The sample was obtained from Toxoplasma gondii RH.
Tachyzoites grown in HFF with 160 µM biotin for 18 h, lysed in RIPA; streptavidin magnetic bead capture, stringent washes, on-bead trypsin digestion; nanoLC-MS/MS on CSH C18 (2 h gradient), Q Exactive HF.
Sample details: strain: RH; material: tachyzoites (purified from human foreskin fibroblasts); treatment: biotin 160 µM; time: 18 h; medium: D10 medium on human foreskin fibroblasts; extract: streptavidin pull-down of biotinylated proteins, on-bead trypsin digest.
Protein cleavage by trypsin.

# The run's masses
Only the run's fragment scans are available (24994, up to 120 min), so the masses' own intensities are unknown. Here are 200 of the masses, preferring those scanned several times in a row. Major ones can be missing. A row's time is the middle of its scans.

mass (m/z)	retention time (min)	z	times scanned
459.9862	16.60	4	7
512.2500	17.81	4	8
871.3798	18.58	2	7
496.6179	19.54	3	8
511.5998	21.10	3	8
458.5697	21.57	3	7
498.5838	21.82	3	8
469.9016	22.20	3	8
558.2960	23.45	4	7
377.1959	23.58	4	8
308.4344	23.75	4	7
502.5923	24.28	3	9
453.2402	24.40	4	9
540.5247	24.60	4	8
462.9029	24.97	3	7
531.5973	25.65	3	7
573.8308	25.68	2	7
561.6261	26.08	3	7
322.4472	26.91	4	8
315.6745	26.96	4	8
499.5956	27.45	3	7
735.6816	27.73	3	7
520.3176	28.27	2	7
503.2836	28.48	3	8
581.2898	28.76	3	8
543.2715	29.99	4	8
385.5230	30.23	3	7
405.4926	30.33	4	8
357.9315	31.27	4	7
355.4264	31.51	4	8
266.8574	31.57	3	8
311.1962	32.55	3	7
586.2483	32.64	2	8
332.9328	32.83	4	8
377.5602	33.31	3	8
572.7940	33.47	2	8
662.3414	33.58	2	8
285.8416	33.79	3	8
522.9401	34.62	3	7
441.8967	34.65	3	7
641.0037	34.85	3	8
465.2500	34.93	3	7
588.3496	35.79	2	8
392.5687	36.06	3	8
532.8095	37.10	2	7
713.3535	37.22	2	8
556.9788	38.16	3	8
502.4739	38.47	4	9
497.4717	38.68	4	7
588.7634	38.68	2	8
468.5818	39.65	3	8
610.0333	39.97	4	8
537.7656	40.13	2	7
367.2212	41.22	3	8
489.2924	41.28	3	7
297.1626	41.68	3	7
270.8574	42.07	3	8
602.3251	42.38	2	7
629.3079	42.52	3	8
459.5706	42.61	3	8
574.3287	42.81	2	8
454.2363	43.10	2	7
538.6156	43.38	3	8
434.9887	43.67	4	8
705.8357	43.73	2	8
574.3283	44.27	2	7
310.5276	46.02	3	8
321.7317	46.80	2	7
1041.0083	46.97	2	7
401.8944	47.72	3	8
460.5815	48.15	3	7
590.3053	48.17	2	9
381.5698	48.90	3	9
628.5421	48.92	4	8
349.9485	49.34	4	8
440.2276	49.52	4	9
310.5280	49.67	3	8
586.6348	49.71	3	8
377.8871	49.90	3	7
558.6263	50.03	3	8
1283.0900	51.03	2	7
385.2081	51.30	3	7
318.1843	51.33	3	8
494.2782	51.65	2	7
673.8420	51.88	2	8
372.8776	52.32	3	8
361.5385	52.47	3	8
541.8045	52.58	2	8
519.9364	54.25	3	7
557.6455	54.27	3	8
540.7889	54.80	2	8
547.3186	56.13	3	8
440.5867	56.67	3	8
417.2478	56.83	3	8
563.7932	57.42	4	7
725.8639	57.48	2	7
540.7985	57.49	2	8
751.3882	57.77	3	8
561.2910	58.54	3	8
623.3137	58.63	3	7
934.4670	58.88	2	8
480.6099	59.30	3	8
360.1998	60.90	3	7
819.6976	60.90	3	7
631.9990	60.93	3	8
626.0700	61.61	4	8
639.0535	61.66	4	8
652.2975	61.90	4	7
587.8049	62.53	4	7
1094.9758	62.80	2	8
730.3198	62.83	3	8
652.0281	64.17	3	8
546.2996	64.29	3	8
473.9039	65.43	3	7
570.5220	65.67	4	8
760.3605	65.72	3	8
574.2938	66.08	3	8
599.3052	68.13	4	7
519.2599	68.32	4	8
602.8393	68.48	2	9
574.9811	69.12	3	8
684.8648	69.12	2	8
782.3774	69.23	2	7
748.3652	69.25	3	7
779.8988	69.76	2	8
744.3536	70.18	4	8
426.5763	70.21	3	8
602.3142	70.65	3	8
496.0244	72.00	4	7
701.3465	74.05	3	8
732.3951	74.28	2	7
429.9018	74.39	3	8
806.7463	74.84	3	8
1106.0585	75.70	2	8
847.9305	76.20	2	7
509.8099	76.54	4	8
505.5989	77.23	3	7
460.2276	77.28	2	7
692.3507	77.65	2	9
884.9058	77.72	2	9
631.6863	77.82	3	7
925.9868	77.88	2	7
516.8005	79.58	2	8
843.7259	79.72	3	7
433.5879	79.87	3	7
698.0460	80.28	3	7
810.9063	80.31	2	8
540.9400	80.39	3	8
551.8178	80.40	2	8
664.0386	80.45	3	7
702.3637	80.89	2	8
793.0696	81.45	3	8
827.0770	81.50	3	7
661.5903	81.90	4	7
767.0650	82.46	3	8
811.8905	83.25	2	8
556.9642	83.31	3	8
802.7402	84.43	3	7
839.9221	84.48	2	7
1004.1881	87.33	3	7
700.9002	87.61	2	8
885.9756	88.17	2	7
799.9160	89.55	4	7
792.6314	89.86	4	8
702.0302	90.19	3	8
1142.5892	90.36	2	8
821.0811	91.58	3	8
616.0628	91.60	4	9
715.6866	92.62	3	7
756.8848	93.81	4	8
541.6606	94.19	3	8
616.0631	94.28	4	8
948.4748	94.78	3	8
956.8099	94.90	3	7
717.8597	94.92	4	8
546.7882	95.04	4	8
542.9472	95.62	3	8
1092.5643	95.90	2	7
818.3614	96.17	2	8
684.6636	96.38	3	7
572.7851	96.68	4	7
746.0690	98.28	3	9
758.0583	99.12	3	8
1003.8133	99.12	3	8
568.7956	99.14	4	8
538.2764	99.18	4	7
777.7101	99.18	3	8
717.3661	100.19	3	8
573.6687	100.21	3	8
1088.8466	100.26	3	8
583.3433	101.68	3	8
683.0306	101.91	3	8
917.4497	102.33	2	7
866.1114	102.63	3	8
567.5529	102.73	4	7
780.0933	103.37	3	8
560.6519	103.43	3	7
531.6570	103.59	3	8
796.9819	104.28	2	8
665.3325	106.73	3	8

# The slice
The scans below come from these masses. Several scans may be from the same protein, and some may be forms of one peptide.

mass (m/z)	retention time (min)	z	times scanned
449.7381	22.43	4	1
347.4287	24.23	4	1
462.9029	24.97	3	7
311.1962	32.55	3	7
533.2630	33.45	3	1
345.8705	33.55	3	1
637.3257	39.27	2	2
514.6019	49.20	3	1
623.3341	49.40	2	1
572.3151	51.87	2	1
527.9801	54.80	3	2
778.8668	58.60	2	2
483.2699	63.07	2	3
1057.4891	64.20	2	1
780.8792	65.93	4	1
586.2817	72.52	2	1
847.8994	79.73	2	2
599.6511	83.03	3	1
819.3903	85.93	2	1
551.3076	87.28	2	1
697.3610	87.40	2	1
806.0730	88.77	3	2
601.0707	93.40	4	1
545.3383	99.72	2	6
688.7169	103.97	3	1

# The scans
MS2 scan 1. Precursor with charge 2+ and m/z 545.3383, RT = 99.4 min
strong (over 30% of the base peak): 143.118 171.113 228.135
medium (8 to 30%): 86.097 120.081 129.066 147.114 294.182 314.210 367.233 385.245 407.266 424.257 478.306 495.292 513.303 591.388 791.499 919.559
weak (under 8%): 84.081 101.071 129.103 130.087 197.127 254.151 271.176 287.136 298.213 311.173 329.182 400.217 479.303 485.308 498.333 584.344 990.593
Candidate: VAGASLLALFK
Match confidence: confident
Next best: -
Source protein: Ribosomal protein RPS23 (BN1205_025830, B9PHL8)
Assigned peaks: y1 at 147.114 | y2 at 294.182 | y3 at 407.266 | y4 at 478.306 | y5 at 591.388 | y7 at 791.499 | y9 at 919.559 | y10 at 990.593 | b2 at 171.113 | b3 at 228.135 | y1-H2O at 129.103 | y1-NH3 at 130.087 | a2 at 143.118 | internal-AG-CO at 101.071 | internal-AG at 129.066 | internal-AGAS at 287.136 | internal-LLA at 298.213 | internal-SLL at 314.210 | internal-GASL at 329.182 | internal-ASLL at 385.245 | imm(K-NH3) at 84.081 | imm(L/I) at 86.097 | imm(F) at 120.081

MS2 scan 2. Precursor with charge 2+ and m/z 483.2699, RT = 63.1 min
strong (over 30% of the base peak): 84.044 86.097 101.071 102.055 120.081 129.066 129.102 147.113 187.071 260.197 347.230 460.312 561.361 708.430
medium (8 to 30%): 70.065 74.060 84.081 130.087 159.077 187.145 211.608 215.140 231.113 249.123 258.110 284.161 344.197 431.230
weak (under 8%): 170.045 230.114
Candidate: AGEFTLSLK
Match confidence: confident
Next best: -
Source protein: Eukaryotic porin protein (BN1205_049600, B9Q0Q9)
Assigned peaks: y1 at 147.113 | y2 at 260.197 | y3 at 347.230 | y4 at 460.312 | y5 at 561.361 | y6 at 708.430 | b2 at 129.066 | b3 at 258.110 | y1-H2O at 129.102 | y1-NH3 at 130.087 | a2 at 101.071 | a3 at 230.114 | internal-GE-CO at 159.077 | internal-GE at 187.071 | internal-TL-CO at 187.145 | internal-TL at 215.140 | internal-FT-H2O at 231.113 | internal-FT at 249.123 | imm(T) at 74.060 | imm(E-H2O) at 84.044 | imm(K-NH3) at 84.081 | imm(L/I) at 86.097 | imm(E) at 102.055 | imm(F) at 120.081

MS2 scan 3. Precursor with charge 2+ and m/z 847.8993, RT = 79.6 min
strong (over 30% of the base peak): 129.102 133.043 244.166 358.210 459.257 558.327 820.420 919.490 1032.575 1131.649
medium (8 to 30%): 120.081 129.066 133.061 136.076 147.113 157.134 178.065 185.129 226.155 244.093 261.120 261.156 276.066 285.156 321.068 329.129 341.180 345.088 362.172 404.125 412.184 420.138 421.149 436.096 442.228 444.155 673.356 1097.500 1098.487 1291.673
Candidate: GADC(cam)C(cam)VLVFDVTNPK
Match confidence: confident
Next best: -
Source protein: GTPase RAB7 (TGVEG_248880, B6KHB1)
Assigned peaks: y1 at 147.113 | y2 at 244.166 | y3 at 358.210 | y4 at 459.257 | y5 at 558.327 | y6 at 673.356 | y7 at 820.420 | y8 at 919.490 | y9 at 1032.575 | y10 at 1131.649 | y11 at 1291.673 | b2 at 129.066 | b3 at 244.093 | b4 at 404.125 | y1-H2O at 129.102 | y2-H2O at 226.155 | y3-NH3 at 341.180 | y4-NH3 at 442.228 | internal-DC(cam) at 276.066 | internal-C(cam)C(cam) at 321.068 | internal-VFD at 362.172 | internal-C(cam)C(cam)V at 420.138 | internal-DC(cam)C(cam) at 436.096 | imm(F) at 120.081 | imm(C(cam)) at 133.043

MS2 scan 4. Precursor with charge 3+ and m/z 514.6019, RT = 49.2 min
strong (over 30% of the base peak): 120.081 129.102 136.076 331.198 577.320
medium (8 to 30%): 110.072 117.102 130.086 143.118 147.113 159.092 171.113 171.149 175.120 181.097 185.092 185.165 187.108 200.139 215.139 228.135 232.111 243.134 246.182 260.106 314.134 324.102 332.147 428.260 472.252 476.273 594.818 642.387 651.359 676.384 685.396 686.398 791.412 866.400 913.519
Candidate: LKYC(cam)VSDVTTEVK
Match confidence: confident
Next best: -
Source protein: Eukaryotic porin protein (BN1205_049600, B9Q0Q9)
Assigned peaks: y1 at 147.113 | y2 at 246.182 | y4 at 476.273 | y5 at 577.320 | y6 at 676.384 | y7 at 791.412 | b7 at 866.400 | y1-H2O at 129.102 | y1-NH3 at 130.086 | internal-TTE-H2O at 314.134 | internal-TTE at 332.147 | imm(Y) at 136.076

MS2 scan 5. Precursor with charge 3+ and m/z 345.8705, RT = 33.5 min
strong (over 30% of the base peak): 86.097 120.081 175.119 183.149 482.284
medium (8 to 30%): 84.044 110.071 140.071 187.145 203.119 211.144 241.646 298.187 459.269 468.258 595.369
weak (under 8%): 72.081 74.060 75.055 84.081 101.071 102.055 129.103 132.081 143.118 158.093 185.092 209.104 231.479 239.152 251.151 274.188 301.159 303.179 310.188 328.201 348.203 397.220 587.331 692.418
Candidate: ETLPLHAVR
Match confidence: confident
Next best: -
Source protein: Nuclease and tudor domain-containing protein (BN1205_035920, B9PNS2)
Assigned peaks: y1 at 175.119 | y2 at 274.188 | y4 at 482.284 | y4++ at 241.646 | y5 at 595.369 | y5++ at 298.187 | y6 at 692.418 | y6+++ at 231.479 | y1-NH3 at 158.093 | y3-NH3 at 328.201 | a1 at 102.055 | internal-LP-CO at 183.149 | internal-HA at 209.104 | internal-LP at 211.144 | internal-LH at 251.151 | internal-PLH at 348.203 | imm(V) at 72.081 | imm(T) at 74.060 | imm(E-H2O) at 84.044 | imm(L/I) at 86.097 | imm(H) at 110.071

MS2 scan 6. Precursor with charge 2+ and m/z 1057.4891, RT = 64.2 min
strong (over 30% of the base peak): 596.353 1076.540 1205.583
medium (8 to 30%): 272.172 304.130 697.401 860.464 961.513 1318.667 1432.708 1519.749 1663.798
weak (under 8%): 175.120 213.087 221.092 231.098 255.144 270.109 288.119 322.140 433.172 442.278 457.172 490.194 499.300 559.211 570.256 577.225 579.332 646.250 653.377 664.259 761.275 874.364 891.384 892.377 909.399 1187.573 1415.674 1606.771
Candidate: YGTEGSSNLEDTYTPGGLPR
Match confidence: confident
Next best: -
Source protein: Nuclease and tudor domain-containing protein (BN1205_035920, B9PNS2)
Assigned peaks: y1 at 175.120 | y2 at 272.172 | y4 at 442.278 | y5 at 499.300 | y6 at 596.353 | y7 at 697.401 | y8 at 860.464 | y9 at 961.513 | y10 at 1076.540 | y11 at 1205.583 | y12 at 1318.667 | y13 at 1432.708 | y14 at 1519.749 | y15 at 1606.771 | y16 at 1663.798 | b2 at 221.092 | b3 at 322.140 | b9 at 909.399 | y2-NH3 at 255.144 | y6-NH3 at 579.332 | y11-H2O at 1187.573 | y13-NH3 at 1415.674 | b3-H2O at 304.130 | b4-H2O at 433.172 | b5-H2O at 490.194 | b6-H2O at 577.225 | b7-H2O at 664.259 | b9-H2O at 891.384 | b9-NH3 at 892.377 | internal-TE-H2O at 213.087 | internal-TE at 231.098 | internal-GTE-H2O at 270.109 | internal-GTE at 288.119

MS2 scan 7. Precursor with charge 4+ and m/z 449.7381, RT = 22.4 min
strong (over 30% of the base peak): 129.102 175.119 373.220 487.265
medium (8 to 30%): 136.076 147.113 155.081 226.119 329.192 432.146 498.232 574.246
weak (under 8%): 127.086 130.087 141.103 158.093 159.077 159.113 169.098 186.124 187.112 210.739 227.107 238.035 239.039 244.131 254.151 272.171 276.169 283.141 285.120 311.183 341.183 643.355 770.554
Candidate: DKTGGDPAKPGVSVNPTR
Match confidence: fairly confident
Next best: -
Source protein: RNA methyltransferase (TGRH88_026080, A0A7J6KAR7)
Assigned peaks: y1 at 175.119 | y2 at 276.169 | y3 at 373.220 | y3++ at 187.112 | y4 at 487.265 | b2 at 244.131 | b6 at 574.246 | y1-NH3 at 158.093 | b2-H2O at 226.119 | b2-NH3 at 227.107 | internal-PG-CO at 127.086 | internal-PA-CO at 141.103 | internal-PG at 155.081 | internal-TG at 159.077 | internal-PA at 169.098 | internal-PGV at 254.151 | internal-PGVS at 341.183

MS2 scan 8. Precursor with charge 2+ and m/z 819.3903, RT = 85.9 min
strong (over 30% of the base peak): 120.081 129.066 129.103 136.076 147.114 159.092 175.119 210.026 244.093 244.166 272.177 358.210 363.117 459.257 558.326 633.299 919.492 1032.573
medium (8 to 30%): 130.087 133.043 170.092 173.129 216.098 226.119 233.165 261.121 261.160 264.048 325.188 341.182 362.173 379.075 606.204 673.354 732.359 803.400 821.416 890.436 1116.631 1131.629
Against scan 3, this peptide measures about 57.02 Da lighter. The peaks in common include that scan's y1, y2, y3, y4, y5, y6, y8 and y9.
Candidate: ADC(cam)C(cam)VLVFDVTNPK
Match confidence: confident
Next best: -
Source protein: GTPase RAB7 (TGVEG_248880, B6KHB1)
Assigned peaks: y1 at 147.114 | y2 at 244.166 | y3 at 358.210 | y4 at 459.257 | y5 at 558.326 | y6 at 673.354 | y8 at 919.492 | y9 at 1032.573 | b5 at 606.204 | y1-H2O at 129.103 | y1-NH3 at 130.087 | y3-NH3 at 341.182 | y7-NH3 at 803.400 | internal-TN at 216.098 | internal-VFD at 362.173 | imm(F) at 120.081 | imm(C(cam)) at 133.043

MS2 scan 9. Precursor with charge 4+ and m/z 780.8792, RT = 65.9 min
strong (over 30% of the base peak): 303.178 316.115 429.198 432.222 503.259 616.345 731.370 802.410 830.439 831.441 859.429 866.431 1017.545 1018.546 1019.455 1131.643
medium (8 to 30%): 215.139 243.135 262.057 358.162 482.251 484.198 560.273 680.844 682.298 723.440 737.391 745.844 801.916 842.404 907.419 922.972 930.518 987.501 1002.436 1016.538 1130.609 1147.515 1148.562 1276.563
Candidate: LKPNRNPPC(cam)APDIEELEQC(cam)QDLAEQR
Match confidence: confident
Next best: -
Source protein: Nuclease and tudor domain-containing protein (BN1205_035920, B9PNS2)
Assigned peaks: y2 at 303.178 | y3 at 432.222 | y4 at 503.259 | y5 at 616.345 | y6 at 731.370 | y7 at 859.429 | y8 at 1019.455 | y9 at 1147.515 | y10 at 1276.563 | b12++ at 680.844 | b13++ at 737.391 | b14++ at 801.916 | b15++ at 866.431 | b16++ at 922.972 | b17++ at 987.501 | y7-NH3 at 842.404 | y8-NH3 at 1002.436 | internal-IE-CO at 215.139 | internal-IE at 243.135 | internal-DIE at 358.162 | internal-PNRN at 482.251
Looks chimeric with: ADELLSVGQQDAALK (2+, m/z 779.41): b3 at 316.115 | b4 at 429.198 | y8 at 830.439 | y10 at 1016.538

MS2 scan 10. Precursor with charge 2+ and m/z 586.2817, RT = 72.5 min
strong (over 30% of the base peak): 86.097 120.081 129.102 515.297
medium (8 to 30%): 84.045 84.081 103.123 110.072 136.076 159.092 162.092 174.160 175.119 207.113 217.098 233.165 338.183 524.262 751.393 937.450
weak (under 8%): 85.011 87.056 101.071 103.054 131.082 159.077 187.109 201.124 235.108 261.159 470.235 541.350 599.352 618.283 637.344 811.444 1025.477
Candidate: FSADNLWYR
Match confidence: confident
Next best: -
Source protein: Nuclease and tudor domain-containing protein (BN1205_035920, B9PNS2)
Assigned peaks: y1 at 175.119 | y2 at 338.183 | y3 at 524.262 | y4 at 637.344 | y5 at 751.393 | y7 at 937.450 | b2 at 235.108 | b2-H2O at 217.098 | a2 at 207.113 | internal-SA-CO at 131.082 | internal-SA at 159.077 | imm(L/I) at 86.097 | imm(N) at 87.056 | imm(F) at 120.081 | imm(Y) at 136.076 | imm(W) at 159.092

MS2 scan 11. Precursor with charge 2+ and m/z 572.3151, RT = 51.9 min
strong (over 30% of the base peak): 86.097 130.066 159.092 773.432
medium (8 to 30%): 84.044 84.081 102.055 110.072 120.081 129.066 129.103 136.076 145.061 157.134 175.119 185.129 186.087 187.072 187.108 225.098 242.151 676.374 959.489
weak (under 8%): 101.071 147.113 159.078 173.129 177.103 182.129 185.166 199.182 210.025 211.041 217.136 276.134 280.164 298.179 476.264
Candidate: IAGEPTVMIGR
Match confidence: confident
Next best: -
Source protein: Eukaryotic translation initiation factor 5B (BN1205_031600, B9QNC2)
Assigned peaks: y1 at 175.119 | y4 at 476.264 | y6 at 676.374 | y7 at 773.432 | y9 at 959.489 | b2 at 185.129 | b3 at 242.151 | a2 at 157.134 | internal-AG-CO at 101.071 | internal-AG at 129.066 | internal-GE-CO at 159.078 | internal-GE at 187.072 | imm(E-H2O) at 84.044 | imm(L/I) at 86.097 | imm(E) at 102.055

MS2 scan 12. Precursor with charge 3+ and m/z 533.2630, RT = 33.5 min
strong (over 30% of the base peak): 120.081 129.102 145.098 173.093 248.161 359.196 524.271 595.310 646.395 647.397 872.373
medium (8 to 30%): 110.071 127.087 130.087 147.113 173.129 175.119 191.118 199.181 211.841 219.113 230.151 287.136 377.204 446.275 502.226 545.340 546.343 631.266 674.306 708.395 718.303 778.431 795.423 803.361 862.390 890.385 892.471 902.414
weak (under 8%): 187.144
Candidate: TASREEESIAFETK
Match confidence: confident
Next best: -
Source protein: Nuclease and tudor domain-containing protein (BN1205_035920, B9PNS2)
Assigned peaks: y1 at 147.113 | y2 at 248.161 | y3 at 377.204 | y4 at 524.271 | y5 at 595.310 | y6 at 708.395 | y7 at 795.423 | b2 at 173.093 | b6 at 674.306 | b7 at 803.361 | b8 at 890.385 | y1-H2O at 129.102 | y1-NH3 at 130.087 | y2-H2O at 230.151 | y3-H2O at 359.196 | b8-H2O at 872.373 | a2 at 145.098 | a8 at 862.390 | internal-AF-CO at 191.118 | internal-AF at 219.113 | internal-SREE at 502.226 | imm(F) at 120.081
Looks chimeric with: ATNMTVSAIR (2+, m/z 532.28): y1 at 175.119 | b3 at 287.136 | y4 at 446.275 | y5 at 545.340 | y6 at 646.395

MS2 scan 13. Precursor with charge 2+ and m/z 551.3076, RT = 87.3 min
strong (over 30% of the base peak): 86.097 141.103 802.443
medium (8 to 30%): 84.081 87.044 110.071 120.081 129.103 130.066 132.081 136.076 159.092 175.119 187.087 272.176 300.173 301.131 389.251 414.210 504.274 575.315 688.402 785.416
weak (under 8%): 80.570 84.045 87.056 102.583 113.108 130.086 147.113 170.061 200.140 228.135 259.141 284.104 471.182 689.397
Candidate: IWNLADLTR
Match confidence: confident
Next best: -
Source protein: EH protein, putative (BN1205_024350, A0A0F7UXU4)
Assigned peaks: y1 at 175.119 | y3 at 389.251 | y4 at 504.274 | y5 at 575.315 | y6 at 688.402 | y7 at 802.443 | b2 at 300.173 | b3 at 414.210 | y2-NH3 at 259.141 | y7-NH3 at 785.416 | a2 at 272.176 | internal-NL-CO at 200.140 | internal-NL at 228.135 | internal-WN at 301.131 | imm(L/I) at 86.097 | imm(N) at 87.056 | imm(W) at 159.092

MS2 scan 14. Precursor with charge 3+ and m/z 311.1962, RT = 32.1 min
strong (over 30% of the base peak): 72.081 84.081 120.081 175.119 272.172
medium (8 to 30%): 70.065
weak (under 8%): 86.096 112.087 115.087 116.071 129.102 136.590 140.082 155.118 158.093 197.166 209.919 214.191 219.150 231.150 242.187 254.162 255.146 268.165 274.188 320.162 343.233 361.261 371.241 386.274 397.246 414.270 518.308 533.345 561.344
Candidate: KITAFVPR
Match confidence: confident
Next best: -
Source protein: Ribosomal protein RPS23 (BN1205_025830, B9PHL8)
Assigned peaks: y1 at 175.119 | y2 at 272.172 | y2++ at 136.590 | y3 at 371.241 | y4 at 518.308 | b2 at 242.187 | b3 at 343.233 | b4 at 414.270 | b5 at 561.344 | y1-NH3 at 158.093 | y2-H2O at 254.162 | y2-NH3 at 255.146 | b4-NH3 at 397.246 | a2 at 214.191 | a4 at 386.274 | a5 at 533.345 | internal-TAF at 320.162 | imm(P) at 70.065 | imm(V) at 72.081 | imm(K-NH3) at 84.081 | imm(L/I) at 86.096 | imm(R-NH3) at 112.087 | imm(F) at 120.081

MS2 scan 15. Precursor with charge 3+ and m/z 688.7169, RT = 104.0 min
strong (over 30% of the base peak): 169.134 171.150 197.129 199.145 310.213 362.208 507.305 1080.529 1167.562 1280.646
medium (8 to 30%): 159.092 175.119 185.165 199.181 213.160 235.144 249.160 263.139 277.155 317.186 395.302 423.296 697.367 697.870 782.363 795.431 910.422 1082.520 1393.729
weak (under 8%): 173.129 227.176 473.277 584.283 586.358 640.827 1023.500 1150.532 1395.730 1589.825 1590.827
Candidate: VVYLPVLLSGIQC(cam)DGFKR
Match confidence: confident
Next best: -
Source protein: Nuclease and tudor domain-containing protein (BN1205_035920, B9PNS2)
Assigned peaks: y1 at 175.119 | y4 at 507.305 | y6 at 782.363 | y7 at 910.422 | y8 at 1023.500 | y9 at 1080.529 | y10 at 1167.562 | y10++ at 584.283 | y11 at 1280.646 | y11++ at 640.827 | y12 at 1393.729 | y12++ at 697.367 | y14++ at 795.431 | b2 at 199.145 | b3 at 362.208 | y10-NH3 at 1150.532 | a2 at 171.150 | internal-PV-CO at 169.134 | internal-VL-CO at 185.165 | internal-PV at 197.129 | internal-LL-CO at 199.181 | internal-VL at 213.160 | internal-LL at 227.176 | internal-VY-CO at 235.144 | internal-YL-CO at 249.160 | internal-VY at 263.139 | internal-YL at 277.155 | internal-LPV at 310.213 | internal-LPVL at 423.296 | internal-VYLP at 473.277 | y12++ iso1 at 697.870

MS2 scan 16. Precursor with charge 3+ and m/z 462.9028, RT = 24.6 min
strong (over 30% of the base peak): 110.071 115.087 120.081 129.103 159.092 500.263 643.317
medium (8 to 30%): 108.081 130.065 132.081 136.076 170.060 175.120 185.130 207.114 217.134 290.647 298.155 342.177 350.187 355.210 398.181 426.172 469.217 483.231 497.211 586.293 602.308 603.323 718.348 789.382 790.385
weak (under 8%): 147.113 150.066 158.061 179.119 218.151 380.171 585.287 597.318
Candidate: WKANPFGGSSHAK
Match confidence: confident
Next best: -
Source protein: Ribosomal protein RPS23 (BN1205_025830, B9PHL8)
Assigned peaks: y1 at 147.113 | y2 at 218.151 | y3 at 355.210 | y6 at 586.293 | y7 at 643.317 | y8 at 790.385 | b4 at 500.263 | b5 at 597.318 | b11++ at 585.287 | y1-H2O at 129.103 | b2-NH3 at 298.155 | b4-NH3 at 483.231 | b5-NH3++ at 290.647 | imm(H) at 110.071 | imm(F) at 120.081 | imm(W) at 159.092

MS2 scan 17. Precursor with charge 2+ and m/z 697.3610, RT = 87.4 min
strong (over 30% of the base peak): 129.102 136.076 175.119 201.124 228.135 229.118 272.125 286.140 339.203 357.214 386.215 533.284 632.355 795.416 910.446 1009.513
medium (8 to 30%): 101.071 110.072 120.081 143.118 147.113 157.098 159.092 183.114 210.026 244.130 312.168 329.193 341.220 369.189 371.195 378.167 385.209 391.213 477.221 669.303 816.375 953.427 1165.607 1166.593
Candidate: LDGVVDYVFGPGR
Match confidence: confident
Next best: -
Source protein: Nuclease and tudor domain-containing protein (BN1205_035920, B9PNS2)
Assigned peaks: y1 at 175.119 | y3 at 329.193 | y4 at 386.215 | y5 at 533.284 | y6 at 632.355 | y7 at 795.416 | y8 at 910.446 | y9 at 1009.513 | y11 at 1165.607 | b2 at 229.118 | b3 at 286.140 | b4 at 385.209 | y3-NH3 at 312.168 | y4-NH3 at 369.189 | a2 at 201.124 | a4 at 357.214 | internal-GV-CO at 129.102 | internal-GV at 157.098 | internal-DGV at 272.125 | internal-DGVV at 371.195 | internal-VDY at 378.167 | imm(F) at 120.081 | imm(Y) at 136.076

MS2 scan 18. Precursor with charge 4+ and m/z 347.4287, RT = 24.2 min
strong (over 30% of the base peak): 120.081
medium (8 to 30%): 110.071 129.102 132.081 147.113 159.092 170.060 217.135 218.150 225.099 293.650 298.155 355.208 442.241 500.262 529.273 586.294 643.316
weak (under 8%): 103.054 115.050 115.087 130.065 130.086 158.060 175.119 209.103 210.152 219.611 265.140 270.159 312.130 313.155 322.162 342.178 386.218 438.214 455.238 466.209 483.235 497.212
Same neutral mass as scan 16, in a different charge state and at about the same time. Shared peaks include scan 16's b4, y1, y2, y3, y6 and y7.
Candidate: WKANPFGGSSHAK
Match confidence: confident
Next best: -
Source protein: Ribosomal protein RPS23 (BN1205_025830, B9PHL8)
Assigned peaks: y1 at 147.113 | y2 at 218.150 | y3 at 355.208 | y4 at 442.241 | y5 at 529.273 | y5++ at 265.140 | y6 at 586.294 | y6++ at 293.650 | y7 at 643.316 | y7++ at 322.162 | b3 at 386.218 | b4 at 500.262 | y1-H2O at 129.102 | y1-NH3 at 130.086 | y7-H2O++ at 313.155 | b2-NH3 at 298.155 | b4-NH3 at 483.235 | internal-GG at 115.050 | internal-HA at 209.103 | internal-SH at 225.099 | internal-SSH at 312.130 | imm(H) at 110.071 | imm(F) at 120.081 | imm(W) at 159.092

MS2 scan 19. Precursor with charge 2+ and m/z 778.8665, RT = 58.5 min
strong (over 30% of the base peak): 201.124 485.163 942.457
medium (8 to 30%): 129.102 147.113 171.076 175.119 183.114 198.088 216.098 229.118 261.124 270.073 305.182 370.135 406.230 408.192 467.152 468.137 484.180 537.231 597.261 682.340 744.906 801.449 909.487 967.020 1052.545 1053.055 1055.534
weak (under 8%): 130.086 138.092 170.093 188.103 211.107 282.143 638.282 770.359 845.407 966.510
Candidate: QSGNDIPYFETSAK
Match confidence: confident
Next best: -
Source protein: GTPase RAB7 (TGVEG_248880, B6KHB1)
Assigned peaks: y1 at 147.113 | y3 at 305.182 | y4 at 406.230 | y6 at 682.340 | y7 at 845.407 | y8 at 942.457 | y9 at 1055.534 | b2 at 216.098 | y1-H2O at 129.102 | y1-NH3 at 130.086 | y2-NH3 at 201.124 | b2-H2O at 198.088 | b4-NH3 at 370.135 | b5-H2O at 484.180 | b5-NH3 at 485.163 | b6-H2O at 597.261 | a2 at 188.103 | parent-NH3++ at 770.359 | internal-DI at 229.118 | internal-PY at 261.124 | internal-PYF at 408.192 | internal-PYFE at 537.231 | internal-PYFET at 638.282

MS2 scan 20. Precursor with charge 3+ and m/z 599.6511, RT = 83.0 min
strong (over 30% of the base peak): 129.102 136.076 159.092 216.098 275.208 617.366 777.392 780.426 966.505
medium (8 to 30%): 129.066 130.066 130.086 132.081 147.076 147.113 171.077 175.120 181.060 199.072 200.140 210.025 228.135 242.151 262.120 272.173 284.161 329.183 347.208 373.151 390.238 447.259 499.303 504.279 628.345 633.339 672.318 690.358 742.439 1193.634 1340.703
Candidate: TNIQFGGLWYLNDKK
Match confidence: confident
Next best: -
Source protein: Eukaryotic porin protein (BN1205_049600, B9Q0Q9)
Assigned peaks: y1 at 147.113 | y2 at 275.208 | y3 at 390.238 | y4 at 504.279 | y5 at 617.366 | y6 at 780.426 | y7 at 966.505 | y10 at 1193.634 | y11 at 1340.703 | b2 at 216.098 | b3 at 329.183 | y1-H2O at 129.102 | y1-NH3 at 130.086 | b2-NH3 at 199.072 | internal-NI-CO at 200.140 | internal-NI at 228.135 | internal-IQ at 242.151 | internal-FGG at 262.120 | imm(Y) at 136.076 | imm(W) at 159.092

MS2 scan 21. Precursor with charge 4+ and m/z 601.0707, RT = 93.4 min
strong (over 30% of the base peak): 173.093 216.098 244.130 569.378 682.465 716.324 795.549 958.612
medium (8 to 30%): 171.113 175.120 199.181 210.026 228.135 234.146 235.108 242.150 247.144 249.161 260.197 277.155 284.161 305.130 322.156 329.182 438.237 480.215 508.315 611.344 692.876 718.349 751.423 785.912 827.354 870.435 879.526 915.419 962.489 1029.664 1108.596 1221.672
Compared with scan 20, this peptide measures about 604.32 Da heavier. The peaks in common include scan 20's b2 and b3. Moved by the same mass: scan 20's y1 to 751.423 (y6 here), y2 to 879.526 (y7 here), y4 to 1108.596 (y9 here), y5 to 1221.672 (y10 here).
Candidate: TNIQFGGLWYLNDKKDTFLK
Match confidence: confident
Next best: -
Source protein: Eukaryotic porin protein (BN1205_049600, B9Q0Q9)
Assigned peaks: y2 at 260.197 | y4 at 508.315 | y6 at 751.423 | y7 at 879.526 | y9 at 1108.596 | y10 at 1221.672 | y10++ at 611.344 | y11++ at 692.876 | y12++ at 785.912 | b2 at 216.098 | b3 at 329.182 | b7 at 718.349 | internal-GGL at 228.135

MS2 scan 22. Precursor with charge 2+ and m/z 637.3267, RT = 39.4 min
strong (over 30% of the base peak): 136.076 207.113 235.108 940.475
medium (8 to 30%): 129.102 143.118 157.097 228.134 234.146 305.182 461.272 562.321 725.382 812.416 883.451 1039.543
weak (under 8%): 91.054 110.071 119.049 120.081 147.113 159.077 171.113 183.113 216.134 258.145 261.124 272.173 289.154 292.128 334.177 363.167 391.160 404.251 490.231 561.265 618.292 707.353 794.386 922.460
Candidate: YAVGASYTGVASK
Match confidence: confident
Next best: -
Source protein: Eukaryotic porin protein (BN1205_049600, B9Q0Q9)
Assigned peaks: y1 at 147.113 | y2 at 234.146 | y3 at 305.182 | y4 at 404.251 | y5 at 461.272 | y6 at 562.321 | y7 at 725.382 | y8 at 812.416 | y9 at 883.451 | y10 at 940.475 | y11 at 1039.543 | b2 at 235.108 | b3 at 334.177 | y1-H2O at 129.102 | y2-H2O at 216.134 | y10-H2O at 922.460 | a2 at 207.113 | internal-AV-CO at 143.118 | internal-VG at 157.097 | internal-AS at 159.077 | internal-AV at 171.113 | internal-AVG at 228.134 | internal-TGV at 258.145 | imm(Y) at 136.076

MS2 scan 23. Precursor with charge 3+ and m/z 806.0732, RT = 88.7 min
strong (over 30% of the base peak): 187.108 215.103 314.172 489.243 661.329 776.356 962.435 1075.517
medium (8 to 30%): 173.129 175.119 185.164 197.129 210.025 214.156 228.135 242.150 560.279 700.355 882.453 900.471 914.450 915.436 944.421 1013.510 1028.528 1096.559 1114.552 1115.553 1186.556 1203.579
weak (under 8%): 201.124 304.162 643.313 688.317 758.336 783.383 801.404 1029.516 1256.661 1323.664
Candidate: DVVIDDKEVTVQIWDTAGQER
Match confidence: confident
Next best: -
Source protein: GTPase RAB7 (TGVEG_248880, B6KHB1)
Assigned peaks: y1 at 175.119 | y2 at 304.162 | y4 at 489.243 | y5 at 560.279 | y6 at 661.329 | y7 at 776.356 | y8 at 962.435 | y9 at 1075.517 | y10 at 1203.579 | b2 at 215.103 | b3 at 314.172 | b8 at 914.450 | b9 at 1013.510 | y6-H2O at 643.313 | y8-H2O at 944.421 | y10-NH3 at 1186.556 | b10-H2O at 1096.559 | a2 at 187.108 | internal-VT-CO at 173.129 | internal-VT at 201.124 | internal-QI-CO at 214.156 | internal-VQ at 228.135 | internal-QI at 242.150

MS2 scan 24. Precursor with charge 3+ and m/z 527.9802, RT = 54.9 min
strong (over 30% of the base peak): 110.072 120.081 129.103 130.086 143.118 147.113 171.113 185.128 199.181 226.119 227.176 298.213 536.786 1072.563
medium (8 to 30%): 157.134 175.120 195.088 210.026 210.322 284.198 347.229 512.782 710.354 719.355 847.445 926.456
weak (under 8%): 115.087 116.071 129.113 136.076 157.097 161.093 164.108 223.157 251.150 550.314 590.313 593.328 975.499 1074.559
Candidate: VALLLPQKENESLK
Match confidence: confident
Next best: -
Source protein: Nuclease and tudor domain-containing protein (BN1205_035920, B9PNS2)
Assigned peaks: y1 at 147.113 | y3 at 347.229 | y5 at 590.313 | y6 at 719.355 | y7 at 847.445 | y8 at 975.499 | y9 at 1072.563 | y9++ at 536.786 | y10++ at 593.328 | b2 at 171.113 | b3 at 284.198 | y1-H2O at 129.103 | y1-NH3 at 130.086 | a2 at 143.118 | internal-AL-CO at 157.134 | internal-AL at 185.128 | internal-LL-CO at 199.181 | internal-PQ at 226.119 | internal-LL at 227.176 | internal-ALL at 298.213

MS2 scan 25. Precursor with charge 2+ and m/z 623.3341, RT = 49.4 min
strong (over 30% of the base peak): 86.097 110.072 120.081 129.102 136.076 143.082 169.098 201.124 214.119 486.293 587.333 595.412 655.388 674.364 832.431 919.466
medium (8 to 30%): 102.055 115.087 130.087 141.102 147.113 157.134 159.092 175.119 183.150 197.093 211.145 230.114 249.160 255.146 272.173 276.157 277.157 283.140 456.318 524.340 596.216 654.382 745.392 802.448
Candidate: AAALSSASPAFPR
Match confidence: confident
Next best: -
Source protein: C3H1-type domain-containing protein (BN1205_107870, V4YKS0)
Assigned peaks: y1 at 175.119 | y2 at 272.173 | y5 at 587.333 | y6 at 674.364 | y8 at 832.431 | y9 at 919.466 | b2 at 143.082 | b3 at 214.119 | y2-NH3 at 255.146 | a2 at 115.087 | internal-PA-CO at 141.102 | internal-PA at 169.098 | internal-LS at 201.124 | imm(L/I) at 86.097 | imm(F) at 120.081

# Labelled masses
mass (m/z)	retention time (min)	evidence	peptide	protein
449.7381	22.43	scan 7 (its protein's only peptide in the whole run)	DKTGGDPAKPGVSVNPTR	RNA methyltransferase (A0A7J6KAR7) (rests on one peptide)
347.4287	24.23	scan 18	WKANPFGGSSHAK	Ribosomal protein RPS23 (B9PHL8)
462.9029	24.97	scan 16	WKANPFGGSSHAK	Ribosomal protein RPS23 (B9PHL8)
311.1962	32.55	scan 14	KITAFVPR	Ribosomal protein RPS23 (B9PHL8)
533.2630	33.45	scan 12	TASREEESIAFETK	Nuclease and tudor domain-containing protein (B9PNS2)
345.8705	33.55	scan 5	ETLPLHAVR	Nuclease and tudor domain-containing protein (B9PNS2)
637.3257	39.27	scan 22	YAVGASYTGVASK	Eukaryotic porin protein (B9Q0Q9)
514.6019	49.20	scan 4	LKYC(cam)VSDVTTEVK	Eukaryotic porin protein (B9Q0Q9)
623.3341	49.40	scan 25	AAALSSASPAFPR	C3H1-type domain-containing protein (V4YKS0)
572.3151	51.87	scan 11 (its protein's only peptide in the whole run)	IAGEPTVMIGR	Eukaryotic translation initiation factor 5B (B9QNC2) (rests on one peptide)
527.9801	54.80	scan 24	VALLLPQKENESLK	Nuclease and tudor domain-containing protein (B9PNS2)
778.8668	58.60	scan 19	QSGNDIPYFETSAK	GTPase RAB7 (B6KHB1)
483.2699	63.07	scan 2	AGEFTLSLK	Eukaryotic porin protein (B9Q0Q9)
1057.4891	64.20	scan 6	YGTEGSSNLEDTYTPGGLPR	Nuclease and tudor domain-containing protein (B9PNS2)
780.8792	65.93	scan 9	LKPNRNPPC(cam)APDIEELEQC(cam)QDLAEQR	Nuclease and tudor domain-containing protein (B9PNS2)
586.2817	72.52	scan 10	FSADNLWYR	Nuclease and tudor domain-containing protein (B9PNS2)
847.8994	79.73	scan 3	GADC(cam)C(cam)VLVFDVTNPK	GTPase RAB7 (B6KHB1)
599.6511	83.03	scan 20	TNIQFGGLWYLNDKK	Eukaryotic porin protein (B9Q0Q9)
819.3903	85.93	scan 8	ADC(cam)C(cam)VLVFDVTNPK	GTPase RAB7 (B6KHB1)
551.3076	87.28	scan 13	IWNLADLTR	EH protein, putative (A0A0F7UXU4)
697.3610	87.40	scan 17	LDGVVDYVFGPGR	Nuclease and tudor domain-containing protein (B9PNS2)
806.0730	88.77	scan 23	DVVIDDKEVTVQIWDTAGQER	GTPase RAB7 (B6KHB1)
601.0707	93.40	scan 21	TNIQFGGLWYLNDKKDTFLK	Eukaryotic porin protein (B9Q0Q9)
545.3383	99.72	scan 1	VAGASLLALFK	Ribosomal protein RPS23 (B9PHL8)
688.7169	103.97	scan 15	VVYLPVLLSGIQC(cam)DGFKR	Nuclease and tudor domain-containing protein (B9PNS2)

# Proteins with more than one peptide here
- Scans 1, 14, 16 and 18: 3 peptides of Ribosomal protein RPS23 (BN1205_025830, B9PHL8). These scans cover residues 36-48, 80-87 and 125-135 of its 143 residues.
- Scans 2, 4, 20, 21 and 22: 5 peptides of Eukaryotic porin protein (BN1205_049600, B9Q0Q9). These scans cover residues 56-68, 159-180 and 221-240 of its 290 residues.
- Scans 3, 8, 19 and 23: 4 peptides of GTPase RAB7 (TGVEG_248880, B6KHB1). These scans cover residues 271-291, 302-316 and 368-381 of its 432 residues.
- Scans 5, 6, 9, 10, 12, 15, 17 and 24: 8 peptides of Nuclease and tudor domain-containing protein (BN1205_035920, B9PNS2). These scans cover residues 109-134, 190-221, 375-388, 533-545, 731-750, 759-767 and 793-801 of its 941 residues.